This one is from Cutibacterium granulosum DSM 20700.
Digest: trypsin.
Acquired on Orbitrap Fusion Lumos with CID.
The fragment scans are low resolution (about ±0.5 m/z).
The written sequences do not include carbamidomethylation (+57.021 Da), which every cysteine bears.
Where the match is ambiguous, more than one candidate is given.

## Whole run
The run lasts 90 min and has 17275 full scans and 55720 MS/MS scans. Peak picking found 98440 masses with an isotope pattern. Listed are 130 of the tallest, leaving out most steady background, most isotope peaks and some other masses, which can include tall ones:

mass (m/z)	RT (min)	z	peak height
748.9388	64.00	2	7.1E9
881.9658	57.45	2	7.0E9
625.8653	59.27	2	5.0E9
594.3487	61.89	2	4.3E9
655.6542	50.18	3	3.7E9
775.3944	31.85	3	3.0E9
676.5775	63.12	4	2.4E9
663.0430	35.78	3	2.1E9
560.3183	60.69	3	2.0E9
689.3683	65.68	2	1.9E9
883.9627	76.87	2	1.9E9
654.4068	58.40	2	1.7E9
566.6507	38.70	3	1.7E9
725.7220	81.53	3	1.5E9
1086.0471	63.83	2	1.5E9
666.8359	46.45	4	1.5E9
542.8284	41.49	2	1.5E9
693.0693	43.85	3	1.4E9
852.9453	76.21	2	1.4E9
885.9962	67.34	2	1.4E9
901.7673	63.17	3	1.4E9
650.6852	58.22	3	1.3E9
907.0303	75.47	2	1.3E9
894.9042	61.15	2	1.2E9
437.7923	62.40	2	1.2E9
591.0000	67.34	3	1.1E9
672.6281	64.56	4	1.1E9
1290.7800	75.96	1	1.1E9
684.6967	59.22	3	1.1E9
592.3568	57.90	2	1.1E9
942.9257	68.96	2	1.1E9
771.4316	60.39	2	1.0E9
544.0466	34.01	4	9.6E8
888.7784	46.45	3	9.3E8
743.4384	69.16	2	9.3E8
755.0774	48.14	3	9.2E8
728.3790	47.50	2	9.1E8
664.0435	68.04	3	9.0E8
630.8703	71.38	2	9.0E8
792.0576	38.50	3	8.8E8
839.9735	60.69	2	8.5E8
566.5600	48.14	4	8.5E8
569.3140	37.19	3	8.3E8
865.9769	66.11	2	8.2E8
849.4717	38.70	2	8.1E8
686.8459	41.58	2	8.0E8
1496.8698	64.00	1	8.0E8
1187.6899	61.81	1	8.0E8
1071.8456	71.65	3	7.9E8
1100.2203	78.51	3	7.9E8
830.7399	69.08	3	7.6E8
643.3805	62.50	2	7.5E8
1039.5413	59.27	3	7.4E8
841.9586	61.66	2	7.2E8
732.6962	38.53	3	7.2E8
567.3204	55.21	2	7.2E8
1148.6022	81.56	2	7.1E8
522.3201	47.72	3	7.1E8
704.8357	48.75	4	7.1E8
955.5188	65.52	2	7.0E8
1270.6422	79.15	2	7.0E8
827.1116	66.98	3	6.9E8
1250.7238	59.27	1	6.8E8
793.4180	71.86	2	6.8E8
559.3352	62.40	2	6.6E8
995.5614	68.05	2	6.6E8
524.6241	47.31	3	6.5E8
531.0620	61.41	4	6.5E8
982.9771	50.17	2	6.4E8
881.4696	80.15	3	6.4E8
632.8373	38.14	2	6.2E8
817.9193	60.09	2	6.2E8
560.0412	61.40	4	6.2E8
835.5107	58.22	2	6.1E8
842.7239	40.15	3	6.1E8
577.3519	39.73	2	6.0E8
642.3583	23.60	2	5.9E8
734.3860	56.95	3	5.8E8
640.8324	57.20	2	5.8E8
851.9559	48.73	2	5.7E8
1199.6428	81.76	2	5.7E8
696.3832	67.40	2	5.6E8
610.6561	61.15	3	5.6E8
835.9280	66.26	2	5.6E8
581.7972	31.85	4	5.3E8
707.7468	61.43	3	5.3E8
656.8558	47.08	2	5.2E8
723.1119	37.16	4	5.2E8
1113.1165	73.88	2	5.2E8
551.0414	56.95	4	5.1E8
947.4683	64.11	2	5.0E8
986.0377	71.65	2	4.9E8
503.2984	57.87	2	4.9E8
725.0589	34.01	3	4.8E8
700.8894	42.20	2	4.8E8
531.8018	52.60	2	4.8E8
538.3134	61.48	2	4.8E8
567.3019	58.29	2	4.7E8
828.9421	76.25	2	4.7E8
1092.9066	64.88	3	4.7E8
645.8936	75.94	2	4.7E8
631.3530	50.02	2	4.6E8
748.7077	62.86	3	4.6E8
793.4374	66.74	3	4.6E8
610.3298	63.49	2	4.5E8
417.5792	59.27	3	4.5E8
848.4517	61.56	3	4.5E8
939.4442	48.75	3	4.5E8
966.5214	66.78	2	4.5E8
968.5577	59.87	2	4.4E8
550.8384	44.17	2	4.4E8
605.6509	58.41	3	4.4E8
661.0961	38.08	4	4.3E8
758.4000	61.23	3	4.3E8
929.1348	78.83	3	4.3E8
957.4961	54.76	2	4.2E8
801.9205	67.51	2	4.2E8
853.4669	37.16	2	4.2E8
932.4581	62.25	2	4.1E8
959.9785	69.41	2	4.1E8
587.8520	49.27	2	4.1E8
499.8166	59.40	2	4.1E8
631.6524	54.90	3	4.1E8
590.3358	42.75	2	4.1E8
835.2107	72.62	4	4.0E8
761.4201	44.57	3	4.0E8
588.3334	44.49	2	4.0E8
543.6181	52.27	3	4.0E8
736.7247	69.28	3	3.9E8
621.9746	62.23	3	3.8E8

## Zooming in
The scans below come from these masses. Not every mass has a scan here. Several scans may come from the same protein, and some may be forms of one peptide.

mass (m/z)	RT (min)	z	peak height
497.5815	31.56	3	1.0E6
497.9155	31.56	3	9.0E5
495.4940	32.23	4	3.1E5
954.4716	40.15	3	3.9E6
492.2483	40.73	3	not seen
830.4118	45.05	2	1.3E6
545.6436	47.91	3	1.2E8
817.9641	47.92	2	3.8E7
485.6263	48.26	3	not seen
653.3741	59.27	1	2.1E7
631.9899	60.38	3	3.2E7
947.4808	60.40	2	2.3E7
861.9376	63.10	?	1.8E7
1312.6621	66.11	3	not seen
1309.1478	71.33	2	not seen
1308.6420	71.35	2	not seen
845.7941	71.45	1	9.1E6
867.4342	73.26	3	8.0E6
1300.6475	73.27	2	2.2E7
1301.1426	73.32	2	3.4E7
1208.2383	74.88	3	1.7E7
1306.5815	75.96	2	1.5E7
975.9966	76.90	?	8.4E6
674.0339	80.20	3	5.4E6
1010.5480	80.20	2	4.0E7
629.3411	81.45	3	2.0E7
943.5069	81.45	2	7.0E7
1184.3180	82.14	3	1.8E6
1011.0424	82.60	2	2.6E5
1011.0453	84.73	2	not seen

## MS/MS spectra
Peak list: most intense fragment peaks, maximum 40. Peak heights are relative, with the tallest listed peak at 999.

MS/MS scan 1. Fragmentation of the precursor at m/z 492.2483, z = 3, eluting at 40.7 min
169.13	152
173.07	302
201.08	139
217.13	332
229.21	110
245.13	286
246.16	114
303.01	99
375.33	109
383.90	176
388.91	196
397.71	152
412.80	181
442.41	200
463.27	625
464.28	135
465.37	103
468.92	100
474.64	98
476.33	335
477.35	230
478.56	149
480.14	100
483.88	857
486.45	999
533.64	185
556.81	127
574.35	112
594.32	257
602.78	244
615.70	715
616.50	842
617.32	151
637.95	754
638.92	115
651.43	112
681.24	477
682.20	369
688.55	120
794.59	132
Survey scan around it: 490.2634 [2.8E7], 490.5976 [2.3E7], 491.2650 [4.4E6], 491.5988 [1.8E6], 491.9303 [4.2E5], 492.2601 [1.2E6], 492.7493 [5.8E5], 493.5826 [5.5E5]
Potential peptides:
1. LMTVHLVSMGCAR | 90%
From: Ribosomal protein uS12 methylthiotransferase RimO (rimO, U1FGD6)
Ion assignments: 463.27 y4; 594.32 y5; 245.13 b2; 794.59 b7; 397.71 b7^2; 229.21 y2-NH3; 388.91 b7-H2O^2; 217.13 a2; 615.70 y11^2 or b11^2; 681.24 y6 or y12^2; 486.45 precursor-H2O^3; 464.28 y4 isotope

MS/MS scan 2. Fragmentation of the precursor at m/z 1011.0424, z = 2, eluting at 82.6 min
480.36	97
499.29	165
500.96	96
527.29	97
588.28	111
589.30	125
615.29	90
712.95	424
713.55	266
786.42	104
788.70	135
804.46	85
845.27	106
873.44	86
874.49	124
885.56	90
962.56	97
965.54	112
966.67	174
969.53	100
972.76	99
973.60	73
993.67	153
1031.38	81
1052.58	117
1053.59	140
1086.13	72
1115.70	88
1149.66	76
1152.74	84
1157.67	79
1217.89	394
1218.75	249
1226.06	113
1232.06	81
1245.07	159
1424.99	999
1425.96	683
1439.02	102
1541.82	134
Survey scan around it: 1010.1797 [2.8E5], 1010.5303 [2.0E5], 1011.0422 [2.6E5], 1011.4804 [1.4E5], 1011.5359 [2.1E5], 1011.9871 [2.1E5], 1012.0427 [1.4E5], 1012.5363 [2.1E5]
Potential peptides:
1. TASITGAYVALVDAVN[Deamidated]WLR | 60%
From: Ribonuclease PH (rph, U1F935), if the peptide is right
Ion assignments: 589.30 y4; 874.49 y7; 1157.67 y10

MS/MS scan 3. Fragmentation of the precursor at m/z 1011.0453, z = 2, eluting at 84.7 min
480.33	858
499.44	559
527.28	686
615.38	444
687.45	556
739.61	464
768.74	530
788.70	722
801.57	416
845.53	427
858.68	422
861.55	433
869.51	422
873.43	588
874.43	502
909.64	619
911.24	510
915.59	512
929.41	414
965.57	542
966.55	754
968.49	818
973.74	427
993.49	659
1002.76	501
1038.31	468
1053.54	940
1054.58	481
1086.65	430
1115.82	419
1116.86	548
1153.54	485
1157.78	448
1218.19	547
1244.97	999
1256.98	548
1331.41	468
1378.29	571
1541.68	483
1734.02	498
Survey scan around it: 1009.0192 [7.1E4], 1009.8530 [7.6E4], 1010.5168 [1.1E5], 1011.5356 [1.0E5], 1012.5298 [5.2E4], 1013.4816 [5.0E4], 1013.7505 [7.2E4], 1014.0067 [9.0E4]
Potential peptides:
1. TASITGAYVALVDAVN[Deamidated]WLR | 45%
From: Ribonuclease PH (rph, U1F935), if the peptide is right
Ion assignments: 973.74 y8; 1086.65 y9; 1157.78 y10; 1256.98 y11; 1734.02 b17

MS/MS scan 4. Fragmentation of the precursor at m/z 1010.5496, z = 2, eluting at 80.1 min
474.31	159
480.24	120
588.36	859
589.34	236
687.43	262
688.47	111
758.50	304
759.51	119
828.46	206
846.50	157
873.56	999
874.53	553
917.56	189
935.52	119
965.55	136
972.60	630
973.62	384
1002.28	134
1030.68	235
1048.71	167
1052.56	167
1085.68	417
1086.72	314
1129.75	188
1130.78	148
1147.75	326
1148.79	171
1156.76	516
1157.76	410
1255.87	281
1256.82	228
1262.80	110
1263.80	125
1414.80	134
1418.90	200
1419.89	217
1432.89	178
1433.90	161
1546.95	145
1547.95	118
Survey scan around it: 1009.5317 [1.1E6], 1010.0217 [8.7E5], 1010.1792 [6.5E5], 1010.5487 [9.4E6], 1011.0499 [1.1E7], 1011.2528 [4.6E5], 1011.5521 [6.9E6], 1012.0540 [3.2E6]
Potential peptides:
1. TASITGAYVALVDAVNWLR | 99%
From: Ribonuclease PH (rph, U1F935)
Ion assignments: 588.36 y4; 687.43 y5; 758.50 y6; 873.56 y7; 972.60 y8; 1085.68 y9; 1156.76 y10; 1255.87 y11; 1418.90 y12; 935.52 b10; 1048.71 b11; 1147.75 b12; 1262.80 b13; 1432.89 b15; 846.50 b9-H2O; 917.56 b10-H2O; 1030.68 b11-H2O; 1129.75 b12-H2O; 1414.80 b15-H2O; 474.31 b5 or y3; 1546.95 y14 or b16; 589.34 y4 isotope; 688.47 y5 isotope; 759.51 y6 isotope; 874.53 y7 isotope; 973.62 y8 isotope; 1086.72 y9 isotope; 1130.78 b12-H2O isotope; 1148.79 b12 isotope; 1157.76 y10 isotope; 1256.82 y11 isotope; 1419.89 y12 isotope; 1433.90 b15 isotope

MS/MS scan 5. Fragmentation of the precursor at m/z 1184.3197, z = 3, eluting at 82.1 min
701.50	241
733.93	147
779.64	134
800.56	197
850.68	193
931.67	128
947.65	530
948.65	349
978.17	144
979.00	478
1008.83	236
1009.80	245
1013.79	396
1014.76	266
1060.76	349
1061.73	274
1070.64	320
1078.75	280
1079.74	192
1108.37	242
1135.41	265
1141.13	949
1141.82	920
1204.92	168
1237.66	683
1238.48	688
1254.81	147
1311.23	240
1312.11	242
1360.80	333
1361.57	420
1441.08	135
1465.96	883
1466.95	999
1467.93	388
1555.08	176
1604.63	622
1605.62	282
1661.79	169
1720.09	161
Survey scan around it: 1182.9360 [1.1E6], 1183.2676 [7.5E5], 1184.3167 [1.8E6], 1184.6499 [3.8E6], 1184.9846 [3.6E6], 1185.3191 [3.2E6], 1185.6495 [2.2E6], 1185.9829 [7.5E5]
Potential peptides:
1. LVIPQDLAYGPQGIPGVIAGGETLIFVCDLVNVI | 60%
From: Peptidyl-prolyl cis-trans isomerase (H641_04896, U1FCP8), if the peptide is right
Ion assignments: 931.67 y8; 1078.75 y9; 1720.09 y16; 779.64 b7; 850.68 b8; 1013.79 b9; 1070.64 b10; 1465.96 b14; 1237.66 b25^2; 1014.76 b9 isotope; 1079.74 y9 isotope; 1466.95 b14 isotope

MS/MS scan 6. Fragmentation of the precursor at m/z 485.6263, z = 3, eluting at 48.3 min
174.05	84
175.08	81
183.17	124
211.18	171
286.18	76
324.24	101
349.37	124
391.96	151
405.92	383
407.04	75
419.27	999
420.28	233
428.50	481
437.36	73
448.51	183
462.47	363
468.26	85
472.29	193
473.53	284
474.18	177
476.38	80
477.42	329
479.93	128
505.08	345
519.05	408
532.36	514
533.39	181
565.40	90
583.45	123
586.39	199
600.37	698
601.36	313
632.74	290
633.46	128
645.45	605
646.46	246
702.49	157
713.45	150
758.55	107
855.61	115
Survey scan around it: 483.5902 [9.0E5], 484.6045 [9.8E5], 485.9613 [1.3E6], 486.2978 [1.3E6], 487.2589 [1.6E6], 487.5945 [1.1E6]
Potential peptides:
1. REWKPLLIPFR | 99%
From: Phosphatidate phosphatase APP1 catalytic domain-containing protein (H641_01131, U1GNI3)
Ion assignments: 419.27 y3; 532.36 y4; 645.45 y5; 758.55 y6; 855.61 y7; 428.50 y7^2; 286.18 b2; 472.29 b3; 600.37 b4; 349.37 b5^2; 405.92 b6^2; 462.47 b7^2; 519.05 b8^2; 479.93 precursor-H2O^3; 420.28 y3 isotope; 533.39 y4 isotope; 601.36 b4 isotope; 646.46 y5 isotope

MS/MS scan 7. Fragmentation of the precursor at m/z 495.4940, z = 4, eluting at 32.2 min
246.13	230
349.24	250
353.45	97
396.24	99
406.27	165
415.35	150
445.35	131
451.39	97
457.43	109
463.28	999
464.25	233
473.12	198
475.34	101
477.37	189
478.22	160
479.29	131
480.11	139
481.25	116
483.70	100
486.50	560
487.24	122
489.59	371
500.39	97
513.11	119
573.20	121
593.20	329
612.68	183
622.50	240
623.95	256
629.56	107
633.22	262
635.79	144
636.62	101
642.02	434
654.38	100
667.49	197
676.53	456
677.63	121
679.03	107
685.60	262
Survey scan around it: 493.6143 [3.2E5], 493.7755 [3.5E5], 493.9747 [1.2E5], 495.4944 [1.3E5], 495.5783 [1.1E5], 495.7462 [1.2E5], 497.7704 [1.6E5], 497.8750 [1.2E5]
Potential peptides:
1. SGTDKLMTVHLVSM[Oxidation]GCAR | 98%
From: Ribosomal protein uS12 methylthiotransferase RimO (rimO, U1FGD6)
Ion assignments: 406.27 y3; 463.28 y4; 623.95 y11^2; 642.02 b12^2; 685.60 b13^2; 676.53 b13-H2O^2; 246.13 b3 or y2; 464.25 y4 isotope

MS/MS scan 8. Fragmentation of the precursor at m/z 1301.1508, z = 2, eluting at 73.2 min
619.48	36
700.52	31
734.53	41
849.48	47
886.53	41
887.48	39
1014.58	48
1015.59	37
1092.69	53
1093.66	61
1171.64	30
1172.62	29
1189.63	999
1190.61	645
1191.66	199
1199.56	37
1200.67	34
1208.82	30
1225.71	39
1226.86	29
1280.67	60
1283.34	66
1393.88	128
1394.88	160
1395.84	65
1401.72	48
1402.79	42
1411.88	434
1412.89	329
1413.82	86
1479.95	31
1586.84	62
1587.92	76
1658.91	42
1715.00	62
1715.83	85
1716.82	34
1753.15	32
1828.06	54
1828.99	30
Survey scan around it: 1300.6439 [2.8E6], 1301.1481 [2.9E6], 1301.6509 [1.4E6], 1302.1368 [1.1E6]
Potential peptides:
1. GEPLTFQLGAGQVIPGWDDGVQGMK at M+1 | 90%
From: Peptidyl-prolyl cis-trans isomerase (H641_04896, U1FCP8)
Ion assignments: 619.48 y6; 734.53 y7; 849.48 y8; 1092.69 y10; 1189.63 y11; 1401.72 y13; 1586.84 y15; 1715.00 y17; 1828.06 y18; 886.53 b8; 1014.58 b10; 1199.56 b12; 1411.88 b14; 1093.66 y21-H2O^2; 1280.67 b13-H2O; 1393.88 b14-H2O; 1394.88 b14-NH3; 1015.59 b10 isotope; 1190.61 y11 isotope; 1200.67 b12 isotope; 1395.84 b14-NH3 isotope; 1402.79 y13 isotope; 1412.89 b14 isotope; 1587.92 y15 isotope; 1828.99 y18 isotope

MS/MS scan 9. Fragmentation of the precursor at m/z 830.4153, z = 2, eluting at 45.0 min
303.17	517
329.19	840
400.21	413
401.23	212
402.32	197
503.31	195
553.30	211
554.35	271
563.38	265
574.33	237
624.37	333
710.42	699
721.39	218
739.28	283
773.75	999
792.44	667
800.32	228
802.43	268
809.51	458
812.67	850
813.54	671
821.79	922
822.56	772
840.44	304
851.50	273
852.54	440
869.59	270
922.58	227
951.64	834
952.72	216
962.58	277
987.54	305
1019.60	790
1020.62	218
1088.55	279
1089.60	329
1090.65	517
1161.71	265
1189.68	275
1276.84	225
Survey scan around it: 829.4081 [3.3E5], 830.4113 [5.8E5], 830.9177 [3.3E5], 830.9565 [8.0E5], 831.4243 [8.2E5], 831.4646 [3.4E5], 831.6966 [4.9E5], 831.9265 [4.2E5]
Potential peptides:
1. LAGTGATTFNYYAPGR | 99%
From: 2'-5' RNA ligase family protein (L860_07170, A0A9X5LTZ4)
Ion assignments: 329.19 y3; 563.38 y5; 840.44 y7; 987.54 y8; 1088.55 y9; 1189.68 y10; 554.35 b7-H2O; 802.43 b9-H2O; 400.21 b5 or y4; 821.79 precursor-H2O^2

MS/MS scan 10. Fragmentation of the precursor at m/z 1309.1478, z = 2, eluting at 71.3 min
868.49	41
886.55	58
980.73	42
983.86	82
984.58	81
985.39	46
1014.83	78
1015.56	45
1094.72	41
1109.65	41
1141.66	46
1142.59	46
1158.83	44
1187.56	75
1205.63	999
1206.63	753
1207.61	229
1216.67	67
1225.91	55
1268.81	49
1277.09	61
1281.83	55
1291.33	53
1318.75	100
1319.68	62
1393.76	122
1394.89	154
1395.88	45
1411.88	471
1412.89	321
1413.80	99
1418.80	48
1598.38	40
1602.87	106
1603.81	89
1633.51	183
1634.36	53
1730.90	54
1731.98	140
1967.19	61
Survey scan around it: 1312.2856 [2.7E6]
Potential peptides:
1. GEPLTFQLGAGQVIPGWDDGVQGM[Oxidation]K at M+1 | 55%
From: Peptidyl-prolyl cis-trans isomerase (H641_04896, U1FCP8), if the peptide is right
Ion assignments: 1205.63 y11; 1318.75 y12; 1602.87 y15; 1730.90 y17; 886.55 b8; 1411.88 b14; 1187.56 y11-H2O; 868.49 b8-H2O; 1281.83 b13-NH3; 1393.76 b14-H2O; 1394.89 b14-NH3; 1206.63 y11 isotope; 1319.68 y12 isotope; 1395.88 b14-NH3 isotope; 1412.89 b14 isotope; 1603.81 y15 isotope

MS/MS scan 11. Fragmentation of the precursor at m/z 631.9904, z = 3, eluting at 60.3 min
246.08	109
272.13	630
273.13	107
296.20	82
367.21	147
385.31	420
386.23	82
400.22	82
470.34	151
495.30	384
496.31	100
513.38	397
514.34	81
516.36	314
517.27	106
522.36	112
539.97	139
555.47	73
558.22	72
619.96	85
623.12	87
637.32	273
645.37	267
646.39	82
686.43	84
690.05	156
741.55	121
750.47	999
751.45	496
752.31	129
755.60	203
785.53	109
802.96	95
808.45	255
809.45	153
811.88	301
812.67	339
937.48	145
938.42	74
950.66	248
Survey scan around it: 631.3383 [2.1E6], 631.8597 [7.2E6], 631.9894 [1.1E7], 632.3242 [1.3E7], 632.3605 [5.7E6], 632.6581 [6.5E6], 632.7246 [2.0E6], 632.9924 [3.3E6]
Potential peptides:
1. KGSGLGWVTAEYEMLPR | 99%
From: Ribonuclease PH (rph, U1F935)
Ion assignments: 272.13 y2; 385.31 y3; 516.36 y4; 645.37 y5; 808.45 y6; 937.48 y7; 555.47 y9^2; 686.43 b7; 785.53 b8; 690.05 b13^2; 755.60 b14^2; 367.21 y3-H2O; 470.34 b10-H2O^2; 811.88 b15^2 or y14^2; 386.23 y3 isotope; 517.27 y4 isotope; 646.39 y5 isotope; 809.45 y6 isotope; 938.42 y7 isotope

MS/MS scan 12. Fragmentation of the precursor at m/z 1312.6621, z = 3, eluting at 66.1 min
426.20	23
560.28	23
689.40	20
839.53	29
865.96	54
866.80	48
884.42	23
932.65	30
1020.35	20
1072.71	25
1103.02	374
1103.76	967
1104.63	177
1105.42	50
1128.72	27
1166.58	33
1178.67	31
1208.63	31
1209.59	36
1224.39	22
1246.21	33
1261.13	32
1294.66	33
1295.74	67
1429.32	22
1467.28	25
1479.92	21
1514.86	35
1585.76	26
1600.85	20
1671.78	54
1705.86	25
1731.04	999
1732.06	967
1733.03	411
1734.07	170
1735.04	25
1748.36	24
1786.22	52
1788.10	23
Potential peptides:
1. TEEGRETSAPILVVDSSQ[Deamidated]TFGIVSDIDDTVISTSLPR | 20%
2. TEEGRETSAPILVVDSSQTFGIVSDIDDTVISTSLPR at M+1 | 10%
From: Phosphatidate phosphatase APP1 catalytic domain-containing protein (H641_01131, U1GNI3), if the peptide is right
Ion assignments for the leading candidate: 1731.04 y16; 865.96 y16^2; 1788.10 y17; 1103.76 b21^2; 1209.59 b23^2; 1600.85 y15-NH3; 1514.86 y29-H2O^2; 1732.06 y16 isotope

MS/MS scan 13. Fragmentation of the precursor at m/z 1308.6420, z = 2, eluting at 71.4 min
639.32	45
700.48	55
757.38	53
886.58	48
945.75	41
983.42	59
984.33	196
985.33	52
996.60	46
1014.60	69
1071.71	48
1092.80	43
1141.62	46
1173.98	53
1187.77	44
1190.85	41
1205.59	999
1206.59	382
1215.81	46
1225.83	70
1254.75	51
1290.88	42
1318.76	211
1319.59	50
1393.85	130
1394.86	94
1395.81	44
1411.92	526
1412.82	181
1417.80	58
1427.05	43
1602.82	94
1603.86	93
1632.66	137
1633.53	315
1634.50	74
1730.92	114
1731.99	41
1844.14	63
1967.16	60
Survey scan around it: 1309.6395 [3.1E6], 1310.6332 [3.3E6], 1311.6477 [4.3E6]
Potential peptides:
1. GEPLTFQLGAGQVIPGWDDGVQGM[Oxidation]K | 85%
From: Peptidyl-prolyl cis-trans isomerase (H641_04896, U1FCP8)
Ion assignments: 1205.59 y11; 1318.76 y12; 1417.80 y13; 1602.82 y15; 1730.92 y17; 1844.14 y18; 1215.81 y23^2; 886.58 b8; 1014.60 b10; 1071.71 b11; 1411.92 b14; 700.48 y13-H2O^2; 996.60 b10-H2O; 1393.85 b14-H2O; 1206.59 y11 isotope; 1319.59 y12 isotope; 1412.82 b14 isotope; 1603.86 y15 isotope; 1731.99 y17 isotope

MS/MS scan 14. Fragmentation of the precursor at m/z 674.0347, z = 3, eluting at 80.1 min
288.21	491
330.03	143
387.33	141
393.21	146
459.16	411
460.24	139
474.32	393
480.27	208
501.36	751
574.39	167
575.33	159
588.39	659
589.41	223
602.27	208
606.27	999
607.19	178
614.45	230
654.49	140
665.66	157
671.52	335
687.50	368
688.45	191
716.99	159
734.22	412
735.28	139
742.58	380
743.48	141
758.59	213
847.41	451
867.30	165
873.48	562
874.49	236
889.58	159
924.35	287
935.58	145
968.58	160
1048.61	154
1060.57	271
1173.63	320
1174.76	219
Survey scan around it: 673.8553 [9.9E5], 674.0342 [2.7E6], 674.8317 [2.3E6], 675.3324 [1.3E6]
Same neutral mass as scan 4, at another charge and at about the same time. Shared peaks include scan 4's b10, b11, y4, y5, y6 and y7.
Potential peptides:
1. TASITGAYVALVDAVNWLR | 99%
From: Ribonuclease PH (rph, U1F935)
Ion assignments: 288.21 y2; 588.39 y4; 687.50 y5; 758.59 y6; 873.48 y7; 924.35 y17^2; 602.27 b7; 935.58 b10; 1048.61 b11; 716.99 b15^2; 867.30 b17^2; 474.32 y3 or b5; 574.39 b12^2 or a7; 589.41 y4 isotope; 688.45 y5 isotope; 874.49 y7 isotope

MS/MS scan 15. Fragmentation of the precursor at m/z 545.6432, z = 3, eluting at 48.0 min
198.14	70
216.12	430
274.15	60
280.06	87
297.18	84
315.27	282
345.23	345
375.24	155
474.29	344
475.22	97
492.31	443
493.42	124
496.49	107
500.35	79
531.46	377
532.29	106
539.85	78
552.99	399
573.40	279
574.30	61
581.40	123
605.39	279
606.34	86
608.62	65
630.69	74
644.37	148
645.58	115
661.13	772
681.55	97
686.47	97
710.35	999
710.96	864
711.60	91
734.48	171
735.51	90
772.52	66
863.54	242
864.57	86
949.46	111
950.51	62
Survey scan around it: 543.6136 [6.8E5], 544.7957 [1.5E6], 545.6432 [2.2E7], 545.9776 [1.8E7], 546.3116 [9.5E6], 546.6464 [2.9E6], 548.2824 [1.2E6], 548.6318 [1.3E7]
Potential peptides:
1. SKVSELKEELFGLR | 99%
From: Large ribosomal subunit protein uL29 (rpmC, U1F6Q0)
Ion assignments: 345.23 y3; 492.31 y4; 605.39 y5; 734.48 y6; 863.54 y7; 496.49 y8^2; 552.99 y9^2; 661.13 y11^2; 710.35 y12^2; 216.12 b2; 315.27 b3; 531.46 b5; 644.37 b6; 772.52 b7; 198.14 b2-H2O; 297.18 b3-H2O; 474.29 y4-H2O or y12^3; 539.85 precursor-H2O^3; 493.42 y4 isotope; 532.29 b5 isotope; 606.34 y5 isotope; 735.51 y6 isotope; 864.57 y7 isotope

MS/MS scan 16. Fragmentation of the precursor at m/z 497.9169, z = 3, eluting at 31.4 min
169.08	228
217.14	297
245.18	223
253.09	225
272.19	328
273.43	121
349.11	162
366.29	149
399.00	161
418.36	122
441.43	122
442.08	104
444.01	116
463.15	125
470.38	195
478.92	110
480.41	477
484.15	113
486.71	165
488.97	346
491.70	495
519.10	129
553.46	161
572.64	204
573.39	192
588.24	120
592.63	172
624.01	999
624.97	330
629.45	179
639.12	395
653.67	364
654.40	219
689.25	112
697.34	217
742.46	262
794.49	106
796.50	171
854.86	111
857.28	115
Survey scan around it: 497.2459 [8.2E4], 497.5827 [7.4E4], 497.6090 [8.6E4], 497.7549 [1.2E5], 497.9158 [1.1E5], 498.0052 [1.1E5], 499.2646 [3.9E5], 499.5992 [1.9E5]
Potential peptides:
1. LMTVHLVSM[Oxidation]GCAR at M+1 | 99%
From: Ribosomal protein uS12 methylthiotransferase RimO (rimO, U1FGD6)
Ion assignments: 463.15 y4; 697.34 y6; 349.11 y6^2; 796.50 y7; 399.00 y7^2; 573.39 y10^2; 624.01 y11^2; 689.25 y12^2; 245.18 b2; 794.49 b7; 441.43 b8^2; 217.14 a2; 491.70 precursor-H2O^3

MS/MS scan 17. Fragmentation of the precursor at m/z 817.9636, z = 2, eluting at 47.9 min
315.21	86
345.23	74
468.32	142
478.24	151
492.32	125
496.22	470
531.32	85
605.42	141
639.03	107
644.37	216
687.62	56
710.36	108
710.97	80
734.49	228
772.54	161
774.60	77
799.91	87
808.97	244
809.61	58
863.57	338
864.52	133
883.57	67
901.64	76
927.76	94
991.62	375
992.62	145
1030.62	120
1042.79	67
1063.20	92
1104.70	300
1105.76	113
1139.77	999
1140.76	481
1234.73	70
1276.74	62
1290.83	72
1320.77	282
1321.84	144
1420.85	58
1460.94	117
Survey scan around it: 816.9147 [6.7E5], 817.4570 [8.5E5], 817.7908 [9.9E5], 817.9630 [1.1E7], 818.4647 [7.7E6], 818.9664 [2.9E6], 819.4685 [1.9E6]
The same neutral mass as scan 15, at another charge and at about the same time. The peaks in common include scan 15's b7, y3, y4, y5, y6, y7, y8^2 and y12^2.
Potential peptides:
1. SKVSELKEELFGLR | 99%
From: Large ribosomal subunit protein uL29 (rpmC, U1F6Q0)
Ion assignments: 345.23 y3; 492.32 y4; 605.42 y5; 734.49 y6; 863.57 y7; 991.62 y8; 496.22 y8^2; 1104.70 y9; 1320.77 y11; 710.36 y12^2; 774.60 y13^2; 315.21 b3; 531.32 b5; 644.37 b6; 772.54 b7; 901.64 b8; 1030.62 b9; 1290.83 b11; 1460.94 b13; 883.57 b8-H2O; 808.97 precursor-H2O^2; 864.52 y7 isotope; 992.62 y8 isotope; 1105.76 y9 isotope; 1321.84 y11 isotope

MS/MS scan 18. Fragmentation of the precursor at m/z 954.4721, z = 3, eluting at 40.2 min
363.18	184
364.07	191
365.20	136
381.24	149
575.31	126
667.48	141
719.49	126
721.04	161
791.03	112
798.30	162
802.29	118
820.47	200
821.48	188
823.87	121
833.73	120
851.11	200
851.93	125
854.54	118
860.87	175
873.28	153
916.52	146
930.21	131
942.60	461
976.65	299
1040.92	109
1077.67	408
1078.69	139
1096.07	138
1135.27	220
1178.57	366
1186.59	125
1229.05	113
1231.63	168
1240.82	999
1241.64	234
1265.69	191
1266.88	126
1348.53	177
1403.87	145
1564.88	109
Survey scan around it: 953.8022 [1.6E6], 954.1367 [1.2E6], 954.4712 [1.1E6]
Potential peptides: unassigned

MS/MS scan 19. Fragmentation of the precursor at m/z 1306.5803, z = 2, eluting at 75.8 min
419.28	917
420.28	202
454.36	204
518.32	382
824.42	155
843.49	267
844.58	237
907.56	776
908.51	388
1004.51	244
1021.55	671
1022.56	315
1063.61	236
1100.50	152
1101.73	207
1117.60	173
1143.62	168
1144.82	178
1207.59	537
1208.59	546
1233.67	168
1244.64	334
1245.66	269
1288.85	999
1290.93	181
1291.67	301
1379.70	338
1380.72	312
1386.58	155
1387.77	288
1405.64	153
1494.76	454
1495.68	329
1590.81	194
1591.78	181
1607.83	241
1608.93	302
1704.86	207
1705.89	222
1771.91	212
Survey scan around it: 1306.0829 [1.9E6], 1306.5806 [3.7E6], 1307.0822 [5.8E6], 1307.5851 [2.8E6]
Potential peptides: unknown

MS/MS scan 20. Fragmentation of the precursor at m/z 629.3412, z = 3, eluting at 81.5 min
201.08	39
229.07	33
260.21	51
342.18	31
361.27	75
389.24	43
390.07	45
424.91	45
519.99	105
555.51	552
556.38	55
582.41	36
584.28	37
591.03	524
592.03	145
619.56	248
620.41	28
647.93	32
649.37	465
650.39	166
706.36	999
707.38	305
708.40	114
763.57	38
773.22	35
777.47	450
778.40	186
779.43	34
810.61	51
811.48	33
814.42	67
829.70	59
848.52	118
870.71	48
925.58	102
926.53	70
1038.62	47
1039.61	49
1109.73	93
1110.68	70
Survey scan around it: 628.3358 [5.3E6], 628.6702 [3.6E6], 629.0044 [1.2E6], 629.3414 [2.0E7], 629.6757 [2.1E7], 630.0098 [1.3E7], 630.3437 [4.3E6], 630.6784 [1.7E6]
Potential peptides:
1. DLLNQLLDLAAGGCATLK | 99%
From: Ribonuclease PH (rph, U1F935)
Ion assignments: 260.21 y2; 361.27 y3; 649.37 y6; 706.36 y7; 777.47 y8; 389.24 y8^2; 848.52 y9; 424.91 y9^2; 773.22 y15^2; 829.70 y16^2; 229.07 b2; 342.18 b3; 584.28 b5; 810.61 b7; 925.58 b8; 1038.62 b9; 519.99 b9^2; 1109.73 b10; 555.51 b10^2; 591.03 b11^2; 619.56 b12^2; 647.93 b13^2; 763.57 b15^2; 870.71 b17^2; 201.08 a2; 650.39 y6 isotope; 707.38 y7 isotope; 778.40 y8 isotope; 811.48 b7 isotope; 926.53 b8 isotope; 1110.68 b10 isotope

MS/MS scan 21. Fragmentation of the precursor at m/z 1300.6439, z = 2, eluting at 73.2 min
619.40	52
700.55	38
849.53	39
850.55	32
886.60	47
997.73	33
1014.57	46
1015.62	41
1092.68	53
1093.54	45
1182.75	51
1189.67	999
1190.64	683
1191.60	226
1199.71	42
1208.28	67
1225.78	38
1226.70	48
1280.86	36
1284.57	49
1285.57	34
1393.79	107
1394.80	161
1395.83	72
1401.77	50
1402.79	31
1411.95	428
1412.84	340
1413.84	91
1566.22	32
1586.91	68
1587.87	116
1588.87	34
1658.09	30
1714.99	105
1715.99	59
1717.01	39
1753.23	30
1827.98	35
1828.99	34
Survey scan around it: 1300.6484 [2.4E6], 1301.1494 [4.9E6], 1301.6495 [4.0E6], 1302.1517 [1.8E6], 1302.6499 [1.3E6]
Relative to scan 13, this peptide measures about 16.00 Da lighter. The peaks in common include scan 13's b8, b10 and b14. Shifted by that mass: scan 13's y11 to 1189.67, y13 to 1401.77, y15 to 1586.91, y17 to 1714.99, y18 to 1827.98.
Potential peptides:
1. GEPLTFQLGAGQVIPGWDDGVQGMK | 90%
From: Peptidyl-prolyl cis-trans isomerase (H641_04896, U1FCP8)
Ion assignments: 619.40 y6; 849.53 y8; 1092.68 y10; 1189.67 y11; 1401.77 y13; 1586.91 y15; 1714.99 y17; 1827.98 y18; 886.60 b8; 1014.57 b10; 1199.71 b12; 1411.95 b14; 997.73 b10-NH3; 1182.75 b12-NH3; 1280.86 b13-H2O; 1393.79 b14-H2O; 1394.80 b14-NH3; 1093.54 y10 isotope; 1190.64 y11 isotope; 1395.83 b14-NH3 isotope; 1402.79 y13 isotope; 1412.84 b14 isotope; 1715.99 y17 isotope; 1828.99 y18 isotope

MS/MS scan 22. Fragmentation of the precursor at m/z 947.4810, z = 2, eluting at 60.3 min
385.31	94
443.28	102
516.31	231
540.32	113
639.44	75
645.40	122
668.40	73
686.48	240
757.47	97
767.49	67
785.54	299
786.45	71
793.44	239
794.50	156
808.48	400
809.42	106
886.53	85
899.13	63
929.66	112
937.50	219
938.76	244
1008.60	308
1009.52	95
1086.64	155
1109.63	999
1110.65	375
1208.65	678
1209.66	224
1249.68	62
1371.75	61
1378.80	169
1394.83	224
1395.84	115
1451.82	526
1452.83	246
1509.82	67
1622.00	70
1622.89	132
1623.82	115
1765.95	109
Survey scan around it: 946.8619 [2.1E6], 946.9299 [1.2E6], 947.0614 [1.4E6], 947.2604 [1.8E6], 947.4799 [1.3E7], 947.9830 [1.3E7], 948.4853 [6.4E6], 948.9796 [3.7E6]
Same neutral mass as scan 11, at another charge and at about the same time. The peaks in common include that scan's b7, b8, y3, y4, y5, y6 and y7.
Potential peptides:
1. KGSGLGWVTAEYEMLPR | 99%
From: Ribonuclease PH (rph, U1F935)
Ion assignments: 385.31 y3; 516.31 y4; 645.40 y5; 808.48 y6; 937.50 y7; 1008.60 y8; 1109.63 y9; 1208.65 y10; 1394.83 y11; 1451.82 y12; 1622.00 y14; 1765.95 y16; 443.28 b5; 686.48 b7; 785.54 b8; 886.53 b9; 1086.64 b11; 1249.68 b12; 1378.80 b13; 1509.82 b14; 1622.89 b15; 668.40 b7-H2O; 767.49 b8-H2O; 929.66 a10; 938.76 precursor-H2O^2; 786.45 b8 isotope; 809.42 y6 isotope; 1009.52 y8 isotope; 1110.65 y9 isotope; 1209.66 y10 isotope; 1395.84 y11 isotope; 1452.83 y12 isotope; 1623.82 b15 isotope

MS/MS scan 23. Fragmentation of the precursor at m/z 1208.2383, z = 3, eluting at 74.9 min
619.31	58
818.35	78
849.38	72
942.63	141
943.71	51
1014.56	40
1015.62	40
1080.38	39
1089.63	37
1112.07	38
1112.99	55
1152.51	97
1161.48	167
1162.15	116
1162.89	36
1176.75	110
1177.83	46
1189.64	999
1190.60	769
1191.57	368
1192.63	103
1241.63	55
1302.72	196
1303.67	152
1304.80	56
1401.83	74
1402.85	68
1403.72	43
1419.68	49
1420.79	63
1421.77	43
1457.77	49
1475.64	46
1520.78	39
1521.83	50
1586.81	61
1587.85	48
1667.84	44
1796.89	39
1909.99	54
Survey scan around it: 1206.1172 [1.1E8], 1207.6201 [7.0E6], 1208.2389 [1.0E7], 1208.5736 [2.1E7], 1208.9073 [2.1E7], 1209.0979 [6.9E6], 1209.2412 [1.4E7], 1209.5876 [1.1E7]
Against scan 21, this peptide measures about 1022.42 Da heavier. Shared peaks include scan 21's y6, y11, y13 and y15.
Potential peptides:
1. EFDSSWDRGEPLTFQLGAGQVIPGWDDGVQGMK | 90%
From: Peptidyl-prolyl cis-trans isomerase (H641_04896, U1FCP8)
Ion assignments: 619.31 y6; 1189.64 y11; 1302.72 y12; 1401.83 y13; 1586.81 y15; 1080.38 b9; 1419.68 b12; 1520.78 b13; 1667.84 b14; 1161.48 b21^2; 1152.51 b21-H2O^2 or b21-NH3^2; 1190.60 y11 isotope; 1303.67 y12 isotope; 1402.85 y13 isotope; 1587.85 y15 isotope

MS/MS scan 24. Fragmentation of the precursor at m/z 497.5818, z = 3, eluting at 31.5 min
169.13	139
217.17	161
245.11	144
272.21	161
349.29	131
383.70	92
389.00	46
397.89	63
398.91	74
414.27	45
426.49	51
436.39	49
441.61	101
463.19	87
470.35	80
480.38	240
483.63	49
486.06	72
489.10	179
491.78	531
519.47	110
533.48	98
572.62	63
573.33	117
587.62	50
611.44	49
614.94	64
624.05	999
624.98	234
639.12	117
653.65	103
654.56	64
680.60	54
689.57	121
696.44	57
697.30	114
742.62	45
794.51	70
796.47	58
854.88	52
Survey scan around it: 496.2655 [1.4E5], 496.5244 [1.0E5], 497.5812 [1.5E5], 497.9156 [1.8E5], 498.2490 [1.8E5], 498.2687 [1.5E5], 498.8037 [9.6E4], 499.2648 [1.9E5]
Compared with scan 1, this peptide measures about 16.00 Da heavier. The peaks in common include that scan's b2, b7, b7^2 and y4.
Potential peptides:
1. LMTVHLVSM[Oxidation]GCAR | 99%
From: Ribosomal protein uS12 methylthiotransferase RimO (rimO, U1FGD6)
Ion assignments: 463.19 y4; 697.30 y6; 349.29 y6^2; 796.47 y7; 398.91 y7^2; 573.33 y10^2; 624.05 y11^2; 689.57 y12^2; 245.11 b2; 794.51 b7; 397.89 b7^2; 441.61 b8^2; 217.17 a2; 491.78 precursor-H2O^3

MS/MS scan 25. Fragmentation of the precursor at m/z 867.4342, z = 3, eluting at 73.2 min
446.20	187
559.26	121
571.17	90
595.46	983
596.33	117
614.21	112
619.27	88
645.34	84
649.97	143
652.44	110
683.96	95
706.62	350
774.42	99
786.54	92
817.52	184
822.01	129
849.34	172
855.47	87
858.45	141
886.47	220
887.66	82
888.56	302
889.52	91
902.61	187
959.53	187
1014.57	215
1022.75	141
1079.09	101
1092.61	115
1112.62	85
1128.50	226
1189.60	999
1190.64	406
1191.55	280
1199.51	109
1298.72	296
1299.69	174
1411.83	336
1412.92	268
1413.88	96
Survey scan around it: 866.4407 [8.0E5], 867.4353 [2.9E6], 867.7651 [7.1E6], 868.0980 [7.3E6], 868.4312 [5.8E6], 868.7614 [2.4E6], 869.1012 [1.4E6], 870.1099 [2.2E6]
Same neutral mass as scan 21, in a different charge state and at about the same time. Shared peaks include that scan's b8, b10, b14, y6, y8, y10 and y11.
Potential peptides:
1. GEPLTFQLGAGQVIPGWDDGVQGMK | 90%
From: Peptidyl-prolyl cis-trans isomerase (H641_04896, U1FCP8)
Ion assignments: 619.27 y6; 849.34 y8; 1092.61 y10; 1189.60 y11; 595.46 y11^2; 645.34 b6; 886.47 b8; 1014.57 b10; 1298.72 b13; 649.97 b13^2; 1411.83 b14; 706.62 b14^2; 446.20 y4-NH3; 774.42 b16-H2O^2; 887.66 b8 isotope; 1190.64 y11 isotope; 1299.69 b13 isotope; 1412.92 b14 isotope

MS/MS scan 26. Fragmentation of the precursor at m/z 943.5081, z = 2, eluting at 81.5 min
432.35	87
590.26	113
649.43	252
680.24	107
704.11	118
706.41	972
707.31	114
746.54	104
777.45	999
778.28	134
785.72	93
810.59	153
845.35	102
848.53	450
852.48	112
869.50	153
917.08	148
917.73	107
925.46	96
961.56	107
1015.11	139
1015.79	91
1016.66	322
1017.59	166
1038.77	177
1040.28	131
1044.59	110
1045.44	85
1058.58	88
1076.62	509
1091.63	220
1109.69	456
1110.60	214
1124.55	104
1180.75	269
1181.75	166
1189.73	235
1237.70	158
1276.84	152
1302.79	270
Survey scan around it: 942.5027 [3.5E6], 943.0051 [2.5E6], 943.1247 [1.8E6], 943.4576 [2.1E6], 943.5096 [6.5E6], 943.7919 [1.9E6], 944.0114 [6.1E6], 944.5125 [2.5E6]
The same neutral mass as scan 20, at another charge and at about the same time. Shared peaks include scan 20's b7, b8, b9, b10, y6, y7, y8 and y9.
Potential peptides:
1. DLLNQLLDLAAGGCATLK | 99%
From: Ribonuclease PH (rph, U1F935)
Ion assignments: 432.35 y4; 649.43 y6; 706.41 y7; 777.45 y8; 848.53 y9; 961.56 y10; 1076.62 y11; 1189.73 y12; 1302.79 y13; 810.59 b7; 925.46 b8; 1038.77 b9; 1109.69 b10; 1180.75 b11; 1237.70 b12; 1058.58 y11-H2O; 1091.63 b10-H2O; 1276.84 b13-H2O; 707.31 y7 isotope; 778.28 y8 isotope; 1110.60 b10 isotope; 1181.75 b11 isotope

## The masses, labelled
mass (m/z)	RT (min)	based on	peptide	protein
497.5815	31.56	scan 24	LMTVHLVSM[Oxidation]GCAR	rimO
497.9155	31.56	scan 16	LMTVHLVSM[Oxidation]GCAR at M+1	rimO
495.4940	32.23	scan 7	SGTDKLMTVHLVSM[Oxidation]GCAR	rimO
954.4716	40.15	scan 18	unknown	-
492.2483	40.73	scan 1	LMTVHLVSMGCAR	rimO
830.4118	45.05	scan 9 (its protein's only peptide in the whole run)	LAGTGATTFNYYAPGR	2'-5' RNA ligase family protein (A0A9X5LTZ4) (rests on one peptide)
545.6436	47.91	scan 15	SKVSELKEELFGLR	rpmC
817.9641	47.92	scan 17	SKVSELKEELFGLR	rpmC
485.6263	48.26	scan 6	REWKPLLIPFR	Phosphatidate phosphatase APP1 catalytic domain-containing protein (U1GNI3)
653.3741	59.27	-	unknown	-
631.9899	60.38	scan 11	KGSGLGWVTAEYEMLPR	rph
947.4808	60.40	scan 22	KGSGLGWVTAEYEMLPR	rph
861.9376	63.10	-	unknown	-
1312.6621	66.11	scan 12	TEEGRETSAPILVVDSSQ[Deamidated]TFGIVSDIDDTVISTSLPR (only a guess)	Phosphatidate phosphatase APP1 catalytic domain-containing protein (U1GNI3), if the peptide is right
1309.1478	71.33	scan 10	GEPLTFQLGAGQVIPGWDDGVQGM[Oxidation]K at M+1 (uncertain)	Peptidyl-prolyl cis-trans isomerase (U1FCP8), if the peptide is right
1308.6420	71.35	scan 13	GEPLTFQLGAGQVIPGWDDGVQGM[Oxidation]K	Peptidyl-prolyl cis-trans isomerase (U1FCP8)
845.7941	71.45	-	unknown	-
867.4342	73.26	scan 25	GEPLTFQLGAGQVIPGWDDGVQGMK	Peptidyl-prolyl cis-trans isomerase (U1FCP8)
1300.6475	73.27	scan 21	GEPLTFQLGAGQVIPGWDDGVQGMK	Peptidyl-prolyl cis-trans isomerase (U1FCP8)
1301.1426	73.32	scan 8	GEPLTFQLGAGQVIPGWDDGVQGMK at M+1	Peptidyl-prolyl cis-trans isomerase (U1FCP8)
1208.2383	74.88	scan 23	EFDSSWDRGEPLTFQLGAGQVIPGWDDGVQGMK	Peptidyl-prolyl cis-trans isomerase (U1FCP8)
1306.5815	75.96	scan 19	unknown	-
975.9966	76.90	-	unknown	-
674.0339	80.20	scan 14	TASITGAYVALVDAVNWLR	rph
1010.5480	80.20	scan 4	TASITGAYVALVDAVNWLR	rph
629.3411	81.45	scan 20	DLLNQLLDLAAGGCATLK	rph
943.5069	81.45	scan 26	DLLNQLLDLAAGGCATLK	rph
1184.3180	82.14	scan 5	LVIPQDLAYGPQGIPGVIAGGETLIFVCDLVNVI (uncertain)	Peptidyl-prolyl cis-trans isomerase (U1FCP8), if the peptide is right
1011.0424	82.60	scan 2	TASITGAYVALVDAVN[Deamidated]WLR (uncertain)	rph, if the peptide is right
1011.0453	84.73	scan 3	TASITGAYVALVDAVN[Deamidated]WLR (only a guess)	rph, if the peptide is right

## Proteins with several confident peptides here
- Scans 1, 7, 16 and 24: 2 peptides of Ribosomal protein uS12 methylthiotransferase RimO (rimO, U1FGD6). These scans cover residues 2-19 of its 524 residues.
- Scans 4, 11, 14, 20, 22 and 26: 3 peptides of Ribonuclease PH (rph, U1F935). These scans cover residues 67-83, 142-160 and 227-244 of its 255 residues. Scans 2 and 3 may belong here too.
- Scans 8, 13, 21, 23 and 25: 2 peptides of Peptidyl-prolyl cis-trans isomerase (H641_04896, U1FCP8). These scans cover residues 49-81 of its 121 residues. Scans 5 and 10 may belong here too.